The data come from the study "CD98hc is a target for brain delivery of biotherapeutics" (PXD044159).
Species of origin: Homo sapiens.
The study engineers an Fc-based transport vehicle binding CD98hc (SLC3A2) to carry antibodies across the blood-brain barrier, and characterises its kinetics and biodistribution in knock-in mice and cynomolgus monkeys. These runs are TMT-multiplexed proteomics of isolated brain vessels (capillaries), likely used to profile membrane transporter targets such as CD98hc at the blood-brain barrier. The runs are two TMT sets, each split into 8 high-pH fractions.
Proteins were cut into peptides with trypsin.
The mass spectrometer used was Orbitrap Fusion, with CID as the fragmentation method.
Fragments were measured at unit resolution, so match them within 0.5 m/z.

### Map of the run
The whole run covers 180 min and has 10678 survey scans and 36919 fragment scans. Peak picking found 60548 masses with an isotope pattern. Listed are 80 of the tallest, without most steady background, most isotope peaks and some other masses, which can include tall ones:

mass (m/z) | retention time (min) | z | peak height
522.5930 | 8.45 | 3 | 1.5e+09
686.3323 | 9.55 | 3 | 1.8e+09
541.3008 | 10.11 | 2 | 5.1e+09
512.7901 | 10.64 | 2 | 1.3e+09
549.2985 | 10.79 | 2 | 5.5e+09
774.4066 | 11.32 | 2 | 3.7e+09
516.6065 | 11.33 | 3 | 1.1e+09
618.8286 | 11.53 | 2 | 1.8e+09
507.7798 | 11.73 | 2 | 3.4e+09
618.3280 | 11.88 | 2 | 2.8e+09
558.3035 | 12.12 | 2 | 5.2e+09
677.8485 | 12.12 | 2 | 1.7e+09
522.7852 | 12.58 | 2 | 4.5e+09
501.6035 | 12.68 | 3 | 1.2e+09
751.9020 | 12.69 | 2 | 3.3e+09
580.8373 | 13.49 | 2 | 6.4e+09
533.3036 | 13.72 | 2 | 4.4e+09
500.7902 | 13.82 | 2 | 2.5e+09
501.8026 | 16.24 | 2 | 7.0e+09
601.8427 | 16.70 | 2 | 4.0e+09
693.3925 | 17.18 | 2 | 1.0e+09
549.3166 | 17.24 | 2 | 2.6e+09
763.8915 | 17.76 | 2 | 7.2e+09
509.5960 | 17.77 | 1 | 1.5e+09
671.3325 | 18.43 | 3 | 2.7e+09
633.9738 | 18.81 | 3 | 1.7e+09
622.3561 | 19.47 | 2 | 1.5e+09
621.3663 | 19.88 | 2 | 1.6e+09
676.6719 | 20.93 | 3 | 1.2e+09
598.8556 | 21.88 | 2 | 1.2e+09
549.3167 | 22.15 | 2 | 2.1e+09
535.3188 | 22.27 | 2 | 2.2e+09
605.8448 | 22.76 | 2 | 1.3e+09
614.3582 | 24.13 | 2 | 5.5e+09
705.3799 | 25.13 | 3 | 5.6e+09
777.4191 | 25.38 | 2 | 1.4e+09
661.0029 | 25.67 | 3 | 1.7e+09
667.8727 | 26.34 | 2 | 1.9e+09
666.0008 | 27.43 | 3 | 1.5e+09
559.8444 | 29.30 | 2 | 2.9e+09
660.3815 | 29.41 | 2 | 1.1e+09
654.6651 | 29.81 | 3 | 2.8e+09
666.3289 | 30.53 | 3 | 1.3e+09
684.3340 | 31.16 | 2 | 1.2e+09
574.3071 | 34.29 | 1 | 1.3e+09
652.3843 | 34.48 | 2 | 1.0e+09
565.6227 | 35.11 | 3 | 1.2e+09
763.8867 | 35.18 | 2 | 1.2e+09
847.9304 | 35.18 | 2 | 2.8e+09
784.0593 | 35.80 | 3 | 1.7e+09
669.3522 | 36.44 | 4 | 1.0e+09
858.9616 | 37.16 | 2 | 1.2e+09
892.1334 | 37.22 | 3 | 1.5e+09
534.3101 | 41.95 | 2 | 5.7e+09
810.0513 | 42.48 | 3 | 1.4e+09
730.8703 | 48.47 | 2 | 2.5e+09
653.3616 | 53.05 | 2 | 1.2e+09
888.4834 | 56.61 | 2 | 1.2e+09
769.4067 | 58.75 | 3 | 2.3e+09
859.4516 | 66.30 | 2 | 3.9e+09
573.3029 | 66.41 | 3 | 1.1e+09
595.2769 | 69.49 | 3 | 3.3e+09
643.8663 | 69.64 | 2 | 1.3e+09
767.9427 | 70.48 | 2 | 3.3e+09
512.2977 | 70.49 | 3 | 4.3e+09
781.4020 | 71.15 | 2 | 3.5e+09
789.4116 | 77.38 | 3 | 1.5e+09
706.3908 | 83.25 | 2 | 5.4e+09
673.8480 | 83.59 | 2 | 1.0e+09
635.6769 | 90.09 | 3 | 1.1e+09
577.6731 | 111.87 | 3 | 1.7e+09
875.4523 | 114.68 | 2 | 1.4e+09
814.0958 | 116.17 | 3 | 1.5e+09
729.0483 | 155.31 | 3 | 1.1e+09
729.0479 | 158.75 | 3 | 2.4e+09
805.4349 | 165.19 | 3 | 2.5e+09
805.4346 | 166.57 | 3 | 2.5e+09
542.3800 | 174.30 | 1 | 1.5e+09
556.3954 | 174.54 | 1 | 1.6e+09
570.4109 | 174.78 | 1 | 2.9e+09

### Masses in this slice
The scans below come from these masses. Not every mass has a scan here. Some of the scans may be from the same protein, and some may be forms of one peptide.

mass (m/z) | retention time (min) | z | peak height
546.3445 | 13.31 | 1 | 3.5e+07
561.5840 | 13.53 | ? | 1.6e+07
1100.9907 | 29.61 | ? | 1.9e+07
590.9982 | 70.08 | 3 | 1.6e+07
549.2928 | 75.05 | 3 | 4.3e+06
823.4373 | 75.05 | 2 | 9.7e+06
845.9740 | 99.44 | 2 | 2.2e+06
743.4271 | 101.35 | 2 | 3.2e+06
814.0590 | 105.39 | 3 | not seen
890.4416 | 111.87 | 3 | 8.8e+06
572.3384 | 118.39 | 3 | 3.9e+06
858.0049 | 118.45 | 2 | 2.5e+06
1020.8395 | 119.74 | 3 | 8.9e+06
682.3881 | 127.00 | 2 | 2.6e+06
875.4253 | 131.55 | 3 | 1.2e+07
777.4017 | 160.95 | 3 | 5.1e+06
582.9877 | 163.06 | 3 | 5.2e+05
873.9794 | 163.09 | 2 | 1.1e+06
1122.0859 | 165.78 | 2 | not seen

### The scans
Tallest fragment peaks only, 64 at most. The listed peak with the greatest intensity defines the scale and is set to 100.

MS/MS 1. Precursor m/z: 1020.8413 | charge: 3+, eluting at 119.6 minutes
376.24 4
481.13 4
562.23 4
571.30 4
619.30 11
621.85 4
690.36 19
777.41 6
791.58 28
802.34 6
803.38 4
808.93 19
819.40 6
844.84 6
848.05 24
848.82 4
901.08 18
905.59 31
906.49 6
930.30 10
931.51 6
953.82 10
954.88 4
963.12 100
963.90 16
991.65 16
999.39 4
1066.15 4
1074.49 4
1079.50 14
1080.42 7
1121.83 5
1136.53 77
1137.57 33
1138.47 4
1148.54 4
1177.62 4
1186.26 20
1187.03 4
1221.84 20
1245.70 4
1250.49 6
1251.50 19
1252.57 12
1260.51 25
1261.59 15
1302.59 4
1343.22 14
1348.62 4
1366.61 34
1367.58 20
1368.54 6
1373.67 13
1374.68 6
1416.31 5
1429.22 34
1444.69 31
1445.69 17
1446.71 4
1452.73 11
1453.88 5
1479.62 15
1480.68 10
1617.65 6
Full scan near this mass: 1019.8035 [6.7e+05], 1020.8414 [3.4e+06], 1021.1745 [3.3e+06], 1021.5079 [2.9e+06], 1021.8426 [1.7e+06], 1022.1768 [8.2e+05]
What each peak is:
- 376.24: y1
- 562.23: y3
- 619.30: y4
- 690.36: y5
- 819.40: y6
- 1079.50: y8
- 1136.53: y9
- 1251.50: y10
- 1366.61: y11
- 1479.62: y12
- 808.93: y13^2
- 844.84: y14^2
- 901.08: y15^2
- 1066.15: y19^2
- 1245.70: y22^2
- 1302.59: y23^2
- 571.30: b3
- 1074.49: b8
- 1260.51: b10
- 1373.67: b11
- 1444.69: b12
- 791.58: b13^2
- 848.05: b14^2
- 905.59: b15^2
- 963.12: b16^2
- 991.65: b17^2
- 1186.26: b20^2
- 1221.84: b21^2
- 1343.22: b24^2
- 1348.62: y11-H2O
- 953.82: b16-H2O^2
- 1080.42: y8 M+1
- 1137.57: y9 M+1
- 1252.57: y10 M+1
- 1261.59: b10 M+1
- 1367.58: y11 M+1
- 1374.68: b11 M+1
- 1445.69: b12 M+1
- 1480.68: y12 M+1
Top hit: [TMT6plex]-VELC[Carbamidomethyl]AQGSADLAHLDDGPYEAGGEK[TMT6plex] [0.99]
Source protein: Integrin alpha-7 (ITGA7, Q13683)

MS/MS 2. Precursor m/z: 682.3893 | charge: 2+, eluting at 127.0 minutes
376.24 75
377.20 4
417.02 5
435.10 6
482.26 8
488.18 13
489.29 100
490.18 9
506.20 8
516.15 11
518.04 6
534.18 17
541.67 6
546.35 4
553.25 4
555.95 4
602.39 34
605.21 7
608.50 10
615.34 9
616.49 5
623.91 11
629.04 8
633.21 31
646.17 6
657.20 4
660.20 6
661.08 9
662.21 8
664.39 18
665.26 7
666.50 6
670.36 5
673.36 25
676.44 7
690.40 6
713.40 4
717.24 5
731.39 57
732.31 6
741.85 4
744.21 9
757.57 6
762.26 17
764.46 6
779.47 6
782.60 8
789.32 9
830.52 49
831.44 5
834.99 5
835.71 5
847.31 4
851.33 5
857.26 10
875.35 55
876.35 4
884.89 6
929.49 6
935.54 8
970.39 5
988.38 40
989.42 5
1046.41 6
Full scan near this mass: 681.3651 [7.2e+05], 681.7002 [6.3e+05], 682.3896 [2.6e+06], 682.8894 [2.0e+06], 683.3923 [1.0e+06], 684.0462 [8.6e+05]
What each peak is:
- 376.24: y1
- 489.29: y2
- 602.39: y3
- 731.39: y4
- 830.52: y5
- 929.49: y6
- 435.10: b4
- 534.18: b5
- 633.21: b6
- 762.26: b7
- 875.35: b8
- 988.38: b9
- 713.40: y4-H2O
- 417.02: b4-H2O
- 516.15: b5-H2O
- 744.21: b7-H2O
- 857.26: b8-H2O
- 970.39: b9-H2O
- 506.20: a5
- 605.21: a6
- 847.31: a8
- 673.36: precursor-H2O^2
- 377.20: y1 M+1
- 490.18: y2 M+1
- 732.31: y4 M+1
- 831.44: y5 M+1
- 876.35: b8 M+1
- 989.42: b9 M+1
Top hit: FGDDVVEIIK[TMT6plex] [0.99]
Source protein: Dedicator of cytokinesis protein 6 (DOCK6, Q96HP0)

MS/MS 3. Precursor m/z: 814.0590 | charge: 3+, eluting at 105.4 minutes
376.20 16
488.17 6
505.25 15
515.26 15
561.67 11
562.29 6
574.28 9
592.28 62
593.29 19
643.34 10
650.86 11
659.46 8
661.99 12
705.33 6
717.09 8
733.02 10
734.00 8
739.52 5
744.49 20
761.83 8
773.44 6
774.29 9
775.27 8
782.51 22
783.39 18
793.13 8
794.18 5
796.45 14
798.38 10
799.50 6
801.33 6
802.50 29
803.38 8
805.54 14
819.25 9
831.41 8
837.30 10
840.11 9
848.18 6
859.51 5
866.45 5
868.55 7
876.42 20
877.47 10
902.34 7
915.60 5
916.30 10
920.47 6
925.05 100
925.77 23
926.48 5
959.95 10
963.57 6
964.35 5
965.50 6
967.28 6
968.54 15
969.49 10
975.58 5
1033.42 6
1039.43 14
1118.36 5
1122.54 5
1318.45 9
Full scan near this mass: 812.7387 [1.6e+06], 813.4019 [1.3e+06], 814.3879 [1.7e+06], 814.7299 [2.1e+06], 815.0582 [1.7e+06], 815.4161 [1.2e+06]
What each peak is:
- 376.20: y1
- 505.25: y2
- 592.28: y3
- 705.33: y4
- 876.42: y6
- 975.58: y7
- 1122.54: y8
- 561.67: y8^2
- 661.99: y10^2
- 840.11: y14^2
- 819.25: b7
- 916.30: b8
- 1118.36: b10
- 1318.45: b12
- 925.05: b17^2
- 968.54: b18^2
- 574.28: y3-H2O
- 650.86: b12-H2O^2
- 593.29: y3 M+1
- 877.47: y6 M+1
Top hit: ENDENC[Carbamidomethyl]GPTTTVFVGNISEK[TMT6plex] [0.99]
Source protein: RNA-binding protein 25 (RBM25, P49756)

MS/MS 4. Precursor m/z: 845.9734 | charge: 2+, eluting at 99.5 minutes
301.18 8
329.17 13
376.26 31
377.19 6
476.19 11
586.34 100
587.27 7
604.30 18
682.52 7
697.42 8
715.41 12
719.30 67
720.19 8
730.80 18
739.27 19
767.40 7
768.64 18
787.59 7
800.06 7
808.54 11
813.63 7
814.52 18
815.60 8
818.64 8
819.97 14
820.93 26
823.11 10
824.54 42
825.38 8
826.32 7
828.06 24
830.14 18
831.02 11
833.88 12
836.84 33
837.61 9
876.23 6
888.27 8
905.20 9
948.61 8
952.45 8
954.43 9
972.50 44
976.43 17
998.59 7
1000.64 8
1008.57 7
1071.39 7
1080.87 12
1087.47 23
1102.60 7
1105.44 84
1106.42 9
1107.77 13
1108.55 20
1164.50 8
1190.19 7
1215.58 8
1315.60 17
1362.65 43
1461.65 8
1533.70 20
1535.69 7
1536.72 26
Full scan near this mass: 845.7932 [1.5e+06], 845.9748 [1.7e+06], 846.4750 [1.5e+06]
What each peak is:
- 376.26: y1
- 586.34: y3
- 715.41: y4
- 972.50: y7
- 1215.58: y9
- 1362.65: y10
- 329.17: b1
- 476.19: b2
- 604.30: b3
- 719.30: b4
- 976.43: b7
- 1105.44: b8
- 1315.60: b10
- 697.42: y4-H2O
- 954.43: y7-H2O
- 888.27: b6-NH3
- 301.18: a1
- 1087.47: y8 or b8-H2O
- 836.84: precursor-H2O^2
- 377.19: y1 M+1
- 720.19: b4 M+1
- 1106.42: b8 M+1
Top hit: [TMT6plex]-VFQDEGAEPLK[TMT6plex] [0.99]
Source protein: Complement C4-A (C4A, P0C0L4) (or a close relative)

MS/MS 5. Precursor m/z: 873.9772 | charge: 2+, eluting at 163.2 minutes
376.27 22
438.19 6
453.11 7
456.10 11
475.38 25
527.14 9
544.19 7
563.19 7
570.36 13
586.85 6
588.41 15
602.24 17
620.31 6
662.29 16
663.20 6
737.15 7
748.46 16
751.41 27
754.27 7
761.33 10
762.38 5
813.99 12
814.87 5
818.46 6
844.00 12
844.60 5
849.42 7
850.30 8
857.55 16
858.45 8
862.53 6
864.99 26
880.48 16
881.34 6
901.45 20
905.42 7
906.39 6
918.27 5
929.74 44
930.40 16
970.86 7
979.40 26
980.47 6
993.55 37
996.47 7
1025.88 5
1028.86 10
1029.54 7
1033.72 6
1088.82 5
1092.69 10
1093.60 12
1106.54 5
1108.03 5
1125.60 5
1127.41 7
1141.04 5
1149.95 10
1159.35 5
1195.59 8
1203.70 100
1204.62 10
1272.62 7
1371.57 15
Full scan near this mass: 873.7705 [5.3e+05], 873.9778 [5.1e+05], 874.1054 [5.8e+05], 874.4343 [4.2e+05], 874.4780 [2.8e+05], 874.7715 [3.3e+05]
What each peak is:
- 376.27: y1
- 475.38: y2
- 588.41: y3
- 751.41: y4
- 880.48: y5
- 993.55: y6
- 1203.70: y8
- 602.24: y8^2
- 544.19: b6
- 754.27: b8
- 996.47: b10
- 1159.35: b11
- 1272.62: b12
- 1371.57: b13
- 570.36: y3-H2O
- 862.53: y5-H2O
- 456.10: b5-NH3
- 527.14: b6-NH3
- 849.42: b9-H2O
- 850.30: b9-NH3
- 979.40: b10-NH3
- 864.99: precursor-H2O^2
- 881.34: y5 M+1
- 980.47: b10-NH3 M+1
- 1204.62: y8 M+1
Top hit: QDDGGAPILEYIVK[TMT6plex] [0.99]
Source protein: Neural cell adhesion molecule 2 (NCAM2, O15394)

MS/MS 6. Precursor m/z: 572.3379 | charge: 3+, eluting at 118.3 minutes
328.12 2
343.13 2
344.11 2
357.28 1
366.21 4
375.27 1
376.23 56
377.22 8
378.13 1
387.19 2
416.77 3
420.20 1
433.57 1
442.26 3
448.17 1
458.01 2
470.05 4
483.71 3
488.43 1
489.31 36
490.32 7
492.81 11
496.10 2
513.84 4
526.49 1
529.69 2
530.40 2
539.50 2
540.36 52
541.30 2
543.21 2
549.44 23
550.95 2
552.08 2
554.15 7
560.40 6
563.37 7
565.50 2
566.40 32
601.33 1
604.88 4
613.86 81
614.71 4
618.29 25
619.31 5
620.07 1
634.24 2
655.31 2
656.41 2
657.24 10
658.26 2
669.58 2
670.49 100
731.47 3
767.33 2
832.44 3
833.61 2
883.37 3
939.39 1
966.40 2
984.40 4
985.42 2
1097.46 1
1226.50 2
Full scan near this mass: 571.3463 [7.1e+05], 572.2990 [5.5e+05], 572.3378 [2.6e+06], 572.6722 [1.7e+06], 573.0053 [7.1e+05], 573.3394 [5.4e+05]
What each peak is:
- 376.23: y1
- 489.31: y2
- 618.29: y3
- 731.47: y4
- 366.21: y4^2
- 832.44: y5
- 416.77: y5^2
- 543.21: b3
- 657.24: b4
- 883.37: b6
- 442.26: b6^2
- 984.40: b7
- 492.81: b7^2
- 549.44: b8^2
- 1226.50: b9
- 613.86: b9^2
- 670.49: b10^2
- 634.24: y9-H2O^2
- 966.40: b7-H2O
- 483.71: b7-H2O^2
- 540.36: b8-H2O^2
- 604.88: b9-H2O^2
- 566.40: precursor-H2O^3
- 377.22: y1 M+1
- 490.32: y2 M+1
- 619.31: y3 M+1
- 658.26: b4 M+1
- 833.61: y5 M+1
- 985.42: b7 M+1
Top hit: [TMT6plex]-EALNPETIEIK[TMT6plex] [0.99]
Source protein: Neural cell adhesion molecule 2 (NCAM2, O15394)

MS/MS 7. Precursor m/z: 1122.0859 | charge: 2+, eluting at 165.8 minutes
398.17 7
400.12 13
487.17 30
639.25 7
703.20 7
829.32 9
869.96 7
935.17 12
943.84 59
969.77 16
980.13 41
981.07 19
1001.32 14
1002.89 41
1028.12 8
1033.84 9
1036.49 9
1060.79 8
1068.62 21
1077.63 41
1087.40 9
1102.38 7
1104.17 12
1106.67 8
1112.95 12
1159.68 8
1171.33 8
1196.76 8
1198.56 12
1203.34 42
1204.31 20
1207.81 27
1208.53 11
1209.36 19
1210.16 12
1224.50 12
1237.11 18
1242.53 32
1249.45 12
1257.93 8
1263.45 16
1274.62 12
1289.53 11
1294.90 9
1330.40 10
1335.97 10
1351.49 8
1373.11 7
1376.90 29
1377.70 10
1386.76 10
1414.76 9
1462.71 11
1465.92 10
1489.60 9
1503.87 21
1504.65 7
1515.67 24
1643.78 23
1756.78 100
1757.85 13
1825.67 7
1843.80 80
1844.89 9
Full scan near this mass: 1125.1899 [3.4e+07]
What each peak is:
- 400.12: y5
- 487.17: y6
- 1001.32: y12
- 1330.40: y15
- 703.20: b5
- 1242.53: b10
- 1386.76: b12
- 1515.67: b13
- 1643.78: b15
- 1756.78: b16
- 1843.80: b17
- 1224.50: b10-H2O
- 1112.95: precursor-H2O^2
- 1757.85: b16 M+1
- 1844.89: b17 M+1
Top hit: [TMT6plex]-VTASDPLDTLGSEGALSPGGVA [0.90]
Source protein: Complement C4-A (C4A, P0C0L4) (or a close relative)

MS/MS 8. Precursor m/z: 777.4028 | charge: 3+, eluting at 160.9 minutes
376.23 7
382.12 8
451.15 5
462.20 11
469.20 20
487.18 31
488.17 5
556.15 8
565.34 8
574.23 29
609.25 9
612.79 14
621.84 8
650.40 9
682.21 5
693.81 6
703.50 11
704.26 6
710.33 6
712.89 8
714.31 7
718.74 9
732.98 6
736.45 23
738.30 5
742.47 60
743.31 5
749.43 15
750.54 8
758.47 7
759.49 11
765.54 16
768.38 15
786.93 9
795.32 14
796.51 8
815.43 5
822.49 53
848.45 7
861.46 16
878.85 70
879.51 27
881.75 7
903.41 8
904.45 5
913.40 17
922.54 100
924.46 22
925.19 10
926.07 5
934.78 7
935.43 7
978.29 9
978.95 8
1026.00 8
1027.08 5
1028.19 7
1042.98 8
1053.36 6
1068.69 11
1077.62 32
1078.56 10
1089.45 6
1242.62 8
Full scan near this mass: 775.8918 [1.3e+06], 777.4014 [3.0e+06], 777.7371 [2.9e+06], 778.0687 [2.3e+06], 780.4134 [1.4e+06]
Against scan 7, the neutral mass is about 87.03 Da heavier. Shared peaks include scan 7's b5 and b10. Shifted by that mass: scan 7's y5 to 487.18 (y6 here), y6 to 574.23 (y7 here).
What each peak is:
- 487.18: y6
- 574.23: y7
- 815.43: y10
- 703.50: b5
- 913.40: b7
- 1242.62: b10
- 650.40: b11^2
- 693.81: b12^2
- 786.93: b14^2
- 822.49: b15^2
- 878.85: b16^2
- 922.54: b17^2
- 1028.19: b20^2
- 1077.62: b21^2
- 469.20: y6-H2O
- 556.15: y7-H2O
- 749.43: b13-H2O^2
- 1068.69: b21-H2O^2
- 488.17: y6 M+1
Top hit: [TMT6plex]-VTASDPLDTLGSEGALSPGGVAS [0.90]
Source protein: Complement C4-A (C4A, P0C0L4) (or a close relative)

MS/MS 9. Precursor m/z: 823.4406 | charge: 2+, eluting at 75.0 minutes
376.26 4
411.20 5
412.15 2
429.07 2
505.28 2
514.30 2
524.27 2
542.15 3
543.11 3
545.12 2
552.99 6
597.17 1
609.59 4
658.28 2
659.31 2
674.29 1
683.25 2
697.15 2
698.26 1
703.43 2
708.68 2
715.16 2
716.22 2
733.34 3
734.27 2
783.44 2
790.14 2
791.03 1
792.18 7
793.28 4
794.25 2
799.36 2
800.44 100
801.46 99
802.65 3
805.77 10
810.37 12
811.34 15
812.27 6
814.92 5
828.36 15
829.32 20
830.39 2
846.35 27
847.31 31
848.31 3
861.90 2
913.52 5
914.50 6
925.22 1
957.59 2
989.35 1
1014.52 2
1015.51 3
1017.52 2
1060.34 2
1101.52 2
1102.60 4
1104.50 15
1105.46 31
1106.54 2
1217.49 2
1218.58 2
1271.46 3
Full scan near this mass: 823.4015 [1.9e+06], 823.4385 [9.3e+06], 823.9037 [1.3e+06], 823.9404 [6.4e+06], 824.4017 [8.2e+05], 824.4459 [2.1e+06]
What each peak is:
- 376.26: y1
- 800.44: y5
- 913.52: y6
- 733.34: b6
- 846.35: b7
- 715.16: b6-H2O
- 828.36: b7-H2O
- 829.32: b7-NH3
- 830.39: b7-NH3 M+1
Top hit: TEQWSTLPPETK[TMT6plex] [0.90]
Source protein: Complement C4-A (C4A, P0C0L4) (or a close relative)

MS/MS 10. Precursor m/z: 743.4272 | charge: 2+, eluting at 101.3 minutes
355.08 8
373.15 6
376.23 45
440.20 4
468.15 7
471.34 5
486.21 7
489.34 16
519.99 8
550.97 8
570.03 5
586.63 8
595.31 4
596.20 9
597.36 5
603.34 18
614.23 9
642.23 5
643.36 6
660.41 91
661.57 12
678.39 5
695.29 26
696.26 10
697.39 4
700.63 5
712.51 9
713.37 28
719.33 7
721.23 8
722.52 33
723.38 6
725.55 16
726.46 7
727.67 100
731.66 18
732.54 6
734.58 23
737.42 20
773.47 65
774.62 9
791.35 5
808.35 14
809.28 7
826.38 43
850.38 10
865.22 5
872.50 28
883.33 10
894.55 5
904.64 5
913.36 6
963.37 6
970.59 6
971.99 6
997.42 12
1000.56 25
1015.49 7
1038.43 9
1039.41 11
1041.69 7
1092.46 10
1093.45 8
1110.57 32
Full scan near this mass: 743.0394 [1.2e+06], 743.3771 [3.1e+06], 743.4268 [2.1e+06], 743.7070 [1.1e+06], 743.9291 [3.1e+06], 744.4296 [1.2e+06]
What each peak is:
- 376.23: y1
- 489.34: y2
- 603.34: y3
- 660.41: y4
- 773.47: y5
- 872.50: y6
- 1000.56: y7
- 373.15: b3
- 486.21: b4
- 614.23: b5
- 713.37: b6
- 826.38: b7
- 883.33: b8
- 997.42: b9
- 1110.57: b10
- 471.34: y2-H2O
- 643.36: y4-NH3
- 355.08: b3-H2O
- 468.15: b4-H2O
- 596.20: b5-H2O
- 695.29: b6-H2O
- 808.35: b7-H2O
- 1092.46: b10-H2O
- 734.58: precursor-H2O^2
- 661.57: y4 M+1
- 774.62: y5 M+1
Top hit: EDQIQVIGNLK[TMT6plex] [0.99]
Source protein: Talin-2 (TLN2, Q9Y4G6)

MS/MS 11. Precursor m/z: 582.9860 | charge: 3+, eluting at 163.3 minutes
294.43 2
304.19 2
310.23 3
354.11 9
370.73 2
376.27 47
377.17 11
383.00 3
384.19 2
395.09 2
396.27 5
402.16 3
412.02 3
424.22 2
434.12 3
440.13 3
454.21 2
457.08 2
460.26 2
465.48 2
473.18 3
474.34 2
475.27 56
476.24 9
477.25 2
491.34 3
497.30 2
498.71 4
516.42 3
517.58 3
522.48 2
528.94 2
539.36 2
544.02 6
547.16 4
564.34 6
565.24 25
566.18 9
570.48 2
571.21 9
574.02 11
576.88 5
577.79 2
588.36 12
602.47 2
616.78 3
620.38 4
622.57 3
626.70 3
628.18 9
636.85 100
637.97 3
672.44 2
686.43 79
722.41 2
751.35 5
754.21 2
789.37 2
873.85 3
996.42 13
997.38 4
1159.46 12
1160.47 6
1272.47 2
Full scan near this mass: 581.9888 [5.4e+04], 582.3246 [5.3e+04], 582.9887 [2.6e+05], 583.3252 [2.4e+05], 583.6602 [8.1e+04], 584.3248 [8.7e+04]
Same neutral mass as scan 5, at another charge and at about the same time. Shared peaks include that scan's b10, b11, b12, y1, y2, y3, y4 and y8^2.
What each peak is:
- 376.27: y1
- 475.27: y2
- 588.36: y3
- 751.35: y4
- 602.47: y8^2
- 473.18: b5
- 544.02: b6
- 754.21: b8
- 434.12: b9^2
- 996.42: b10
- 498.71: b10^2
- 1159.46: b11
- 1272.47: b12
- 636.85: b12^2
- 686.43: b13^2
- 571.21: b11-H2O^2
- 377.17: y1 M+1
- 476.24: y2 M+1
- 997.38: b10 M+1
- 1160.47: b11 M+1
Top hit: QDDGGAPILEYIVK[TMT6plex] [0.99]
Source protein: Neural cell adhesion molecule 2 (NCAM2, O15394)

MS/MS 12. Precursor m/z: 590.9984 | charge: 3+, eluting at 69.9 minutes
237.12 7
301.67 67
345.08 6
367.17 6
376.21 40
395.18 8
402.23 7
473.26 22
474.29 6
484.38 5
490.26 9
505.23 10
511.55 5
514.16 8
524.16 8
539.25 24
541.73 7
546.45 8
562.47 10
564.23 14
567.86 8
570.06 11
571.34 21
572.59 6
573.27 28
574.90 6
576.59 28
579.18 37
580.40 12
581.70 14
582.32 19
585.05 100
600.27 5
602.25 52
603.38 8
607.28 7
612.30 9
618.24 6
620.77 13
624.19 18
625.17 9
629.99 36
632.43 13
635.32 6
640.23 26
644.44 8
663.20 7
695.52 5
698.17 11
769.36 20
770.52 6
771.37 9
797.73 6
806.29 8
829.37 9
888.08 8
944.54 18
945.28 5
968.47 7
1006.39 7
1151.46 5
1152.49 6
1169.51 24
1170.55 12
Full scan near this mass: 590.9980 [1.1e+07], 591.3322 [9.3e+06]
What each peak is:
- 376.21: y1
- 505.23: y2
- 602.25: y3
- 301.67: y3^2
- 345.08: y4^2
- 402.23: y6^2
- 644.44: y10^2
- 484.38: b5
- 612.30: b6
- 968.47: b9
- 541.73: b11^2
- 1169.51: b12
- 698.17: b14^2
- 571.34: y9-H2O^2
- 635.32: y10-H2O^2
- 395.18: b4-H2O
- 1151.46: b12-H2O
- 1152.49: b12-NH3
- 603.38: y3 M+1
- 1170.55: b12 M+1
Top hit: VLSLAQEQVGGSPEK[TMT6plex] [0.99]
Source protein: Complement C4-A (C4A, P0C0L4) (or a close relative)

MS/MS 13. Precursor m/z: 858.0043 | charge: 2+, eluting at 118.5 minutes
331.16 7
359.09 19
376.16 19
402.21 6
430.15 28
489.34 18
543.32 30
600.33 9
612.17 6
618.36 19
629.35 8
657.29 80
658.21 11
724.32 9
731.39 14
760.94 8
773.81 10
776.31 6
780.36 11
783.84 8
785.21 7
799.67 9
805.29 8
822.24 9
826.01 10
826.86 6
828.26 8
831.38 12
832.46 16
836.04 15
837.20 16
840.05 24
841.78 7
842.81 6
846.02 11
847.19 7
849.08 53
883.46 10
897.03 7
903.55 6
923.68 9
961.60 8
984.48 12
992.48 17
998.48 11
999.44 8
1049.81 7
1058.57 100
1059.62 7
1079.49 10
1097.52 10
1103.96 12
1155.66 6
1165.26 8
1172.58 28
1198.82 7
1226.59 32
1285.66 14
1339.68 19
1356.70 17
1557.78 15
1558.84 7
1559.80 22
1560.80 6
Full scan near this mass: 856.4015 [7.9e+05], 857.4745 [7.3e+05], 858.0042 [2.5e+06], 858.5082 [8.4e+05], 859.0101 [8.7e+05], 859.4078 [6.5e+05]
Same neutral mass as scan 6, at another charge and at about the same time. The peaks in common include scan 6's b6, b7, b9, y1, y2, y3, y4 and y5.
What each peak is:
- 376.16: y1
- 489.34: y2
- 618.36: y3
- 731.39: y4
- 832.46: y5
- 961.60: y6
- 1058.57: y7
- 1172.58: y8
- 1285.66: y9
- 1356.70: y10
- 359.09: b1
- 430.15: b2
- 543.32: b3
- 657.29: b4
- 883.46: b6
- 984.48: b7
- 1097.52: b8
- 1226.59: b9
- 1339.68: b10
- 600.33: y3-H2O
- 1155.66: y8-NH3
- 1079.49: b8-H2O
- 331.16: a1
- 402.21: a2
- 629.35: a4
- 849.08: precursor-H2O^2
- 658.21: b4 M+1
- 1059.62: y7 M+1
Top hit: [TMT6plex]-EALNPETIEIK[TMT6plex] [0.99]
Source protein: Neural cell adhesion molecule 2 (NCAM2, O15394)

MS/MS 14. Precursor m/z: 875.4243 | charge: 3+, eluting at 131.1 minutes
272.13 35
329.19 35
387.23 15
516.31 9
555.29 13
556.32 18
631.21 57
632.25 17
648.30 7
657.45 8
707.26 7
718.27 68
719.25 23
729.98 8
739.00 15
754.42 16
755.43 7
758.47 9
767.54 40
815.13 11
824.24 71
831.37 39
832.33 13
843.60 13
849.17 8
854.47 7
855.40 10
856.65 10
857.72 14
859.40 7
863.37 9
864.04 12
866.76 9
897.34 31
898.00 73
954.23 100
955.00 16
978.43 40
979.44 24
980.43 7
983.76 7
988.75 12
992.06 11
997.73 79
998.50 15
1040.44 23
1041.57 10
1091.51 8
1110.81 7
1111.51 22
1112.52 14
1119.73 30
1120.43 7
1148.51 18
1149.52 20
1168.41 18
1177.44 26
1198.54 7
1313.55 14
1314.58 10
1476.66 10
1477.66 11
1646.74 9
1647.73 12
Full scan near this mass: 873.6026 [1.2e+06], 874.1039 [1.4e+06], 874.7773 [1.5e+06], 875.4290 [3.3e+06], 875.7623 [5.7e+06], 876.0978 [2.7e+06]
What each peak is:
- 272.13: y2
- 387.23: y3
- 516.31: y4
- 631.21: y5
- 718.27: y6
- 831.37: y7
- 978.43: y8
- 1091.51: y9
- 1148.51: y10
- 329.19: b1
- 555.29: b3
- 754.42: b5
- 855.40: b6
- 1040.44: b8
- 1111.51: b9
- 556.32: b9^2
- 1198.54: b10
- 1313.55: b11
- 657.45: b11^2
- 1476.66: b12
- 739.00: b12^2
- 767.54: b13^2
- 1646.74: b14
- 824.24: b14^2
- 897.34: b15^2
- 954.23: b16^2
- 997.73: b17^2
- 1119.73: b19^2
- 1177.44: b20^2
- 648.30: b11-H2O^2
- 729.98: b12-H2O^2
- 758.47: b13-H2O^2
- 815.13: b14-H2O^2
- 988.75: b17-H2O^2
- 632.25: y5 M+1
- 719.25: y6 M+1
- 755.43: b5 M+1
- 832.33: y7 M+1
- 979.44: y8 M+1
- 1041.57: b8 M+1
- 1112.52: b9 M+1
- 1314.58: b11 M+1
- 1477.66: b12 M+1
Top hit: [TMT6plex]-VPEAQTGQASDYGLFLSDEDPR [0.99]
Source protein: Talin-2 (TLN2, Q9Y4G6)

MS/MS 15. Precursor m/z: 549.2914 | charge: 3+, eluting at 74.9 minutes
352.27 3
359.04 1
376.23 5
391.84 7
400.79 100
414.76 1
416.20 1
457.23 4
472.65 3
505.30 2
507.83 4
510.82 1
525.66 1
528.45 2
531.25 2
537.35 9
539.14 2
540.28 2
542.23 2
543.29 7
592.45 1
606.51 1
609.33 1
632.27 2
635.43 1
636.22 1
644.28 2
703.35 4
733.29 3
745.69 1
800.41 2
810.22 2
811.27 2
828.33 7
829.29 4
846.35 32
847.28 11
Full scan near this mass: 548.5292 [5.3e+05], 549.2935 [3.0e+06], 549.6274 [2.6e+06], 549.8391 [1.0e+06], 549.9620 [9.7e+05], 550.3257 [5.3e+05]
Same neutral mass as scan 9, at another charge and at about the same time. The peaks in common include scan 9's b6, b7 and y1.
What each peak is:
- 376.23: y1
- 703.35: y4
- 352.27: y4^2
- 400.79: y5^2
- 457.23: y6^2
- 507.83: y7^2
- 644.28: y9^2
- 632.27: b5
- 733.29: b6
- 846.35: b7
- 828.33: b7-H2O
- 847.28: b7 M+1
Top hit: TEQWSTLPPETK[TMT6plex] [0.99]
Source protein: Complement C4-A (C4A, P0C0L4) (or a close relative)

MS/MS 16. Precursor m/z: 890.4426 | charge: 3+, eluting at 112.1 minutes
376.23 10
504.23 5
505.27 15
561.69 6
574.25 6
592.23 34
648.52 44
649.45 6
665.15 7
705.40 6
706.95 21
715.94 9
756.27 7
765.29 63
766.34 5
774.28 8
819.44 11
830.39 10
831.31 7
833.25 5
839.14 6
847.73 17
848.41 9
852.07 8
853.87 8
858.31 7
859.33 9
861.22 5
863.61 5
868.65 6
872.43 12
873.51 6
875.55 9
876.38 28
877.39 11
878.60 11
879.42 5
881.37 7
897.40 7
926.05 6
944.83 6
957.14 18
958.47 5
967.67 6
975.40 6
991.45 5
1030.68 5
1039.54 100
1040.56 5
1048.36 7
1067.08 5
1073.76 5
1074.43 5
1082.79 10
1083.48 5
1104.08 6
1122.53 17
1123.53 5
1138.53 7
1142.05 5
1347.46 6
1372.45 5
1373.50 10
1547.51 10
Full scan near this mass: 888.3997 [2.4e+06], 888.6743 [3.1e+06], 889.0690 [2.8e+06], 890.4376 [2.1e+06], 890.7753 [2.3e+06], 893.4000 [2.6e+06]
Against scan 3, the neutral mass is about 229.15 Da heavier. Shared peaks include scan 3's y1, y2, y3, y4, y6, y7, y8 and y8^2. Moved by the same mass, divided by the ion's charge: that scan's b7 to 1048.36, b10 to 1347.46, b12 to 1547.51, b17^2 to 1039.54, b18^2 to 1082.79.
What each peak is:
- 376.23: y1
- 505.27: y2
- 592.23: y3
- 705.40: y4
- 819.44: y5
- 876.38: y6
- 975.40: y7
- 1122.53: y8
- 561.69: y8^2
- 991.45: b6
- 1048.36: b7
- 1347.46: b10
- 1547.51: b12
- 774.28: b12^2
- 847.73: b13^2
- 897.40: b14^2
- 926.05: b15^2
- 1039.54: b17^2
- 1082.79: b18^2
- 574.25: y3-H2O
- 858.31: y6-H2O
- 859.33: y6-NH3
- 958.47: y7-NH3
- 665.15: b10-H2O^2
- 715.94: b11-H2O^2
- 765.29: b12-H2O^2
- 1138.53: b19-H2O^2
- 877.39: y6 M+1
- 1123.53: y8 M+1
Top hit: [TMT6plex]-ENDENC[Carbamidomethyl]GPTTTVFVGNISEK[TMT6plex] [0.99]
Source protein: RNA-binding protein 25 (RBM25, P49756)

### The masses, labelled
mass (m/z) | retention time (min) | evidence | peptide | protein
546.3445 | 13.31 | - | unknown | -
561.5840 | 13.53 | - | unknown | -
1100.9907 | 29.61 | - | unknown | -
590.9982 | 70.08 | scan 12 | VLSLAQEQVGGSPEK[TMT6plex] | C4A (or a close relative)
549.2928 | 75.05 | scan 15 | TEQWSTLPPETK[TMT6plex] | C4A (or a close relative)
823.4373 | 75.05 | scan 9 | TEQWSTLPPETK[TMT6plex] | C4A (or a close relative)
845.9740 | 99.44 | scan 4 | [TMT6plex]-VFQDEGAEPLK[TMT6plex] | C4A (or a close relative)
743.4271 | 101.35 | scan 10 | EDQIQVIGNLK[TMT6plex] | TLN2
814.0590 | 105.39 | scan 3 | ENDENC[Carbamidomethyl]GPTTTVFVGNISEK[TMT6plex] | RBM25
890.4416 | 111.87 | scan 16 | [TMT6plex]-ENDENC[Carbamidomethyl]GPTTTVFVGNISEK[TMT6plex] | RBM25
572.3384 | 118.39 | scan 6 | [TMT6plex]-EALNPETIEIK[TMT6plex] | NCAM2
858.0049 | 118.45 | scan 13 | [TMT6plex]-EALNPETIEIK[TMT6plex] | NCAM2
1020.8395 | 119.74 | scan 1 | [TMT6plex]-VELC[Carbamidomethyl]AQGSADLAHLDDGPYEAGGEK[TMT6plex] | ITGA7
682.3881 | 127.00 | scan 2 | FGDDVVEIIK[TMT6plex] | DOCK6
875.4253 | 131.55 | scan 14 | [TMT6plex]-VPEAQTGQASDYGLFLSDEDPR | TLN2
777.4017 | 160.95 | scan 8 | [TMT6plex]-VTASDPLDTLGSEGALSPGGVAS | C4A (or a close relative)
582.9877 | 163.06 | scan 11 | QDDGGAPILEYIVK[TMT6plex] | NCAM2
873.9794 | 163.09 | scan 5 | QDDGGAPILEYIVK[TMT6plex] | NCAM2
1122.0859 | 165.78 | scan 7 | [TMT6plex]-VTASDPLDTLGSEGALSPGGVA | C4A (or a close relative)

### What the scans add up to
- Scans 4, 7, 8, 9, 12 and 15: 5 peptides of Complement C4-A (C4A, P0C0L4). These scans cover residues 980-1002, 1031-1042, 1085-1099 and 1155-1165 of its 1744 residues. Each could also come from a close relative.
- Scans 5, 6, 11 and 13: 2 peptides of Neural cell adhesion molecule 2 (NCAM2, O15394). These scans cover residues 616-629 and 812-822 of its 837 residues.
- Scans 10 and 14: 2 peptides of Talin-2 (TLN2, Q9Y4G6). These scans cover residues 38-59 and 1298-1308 of its 2542 residues.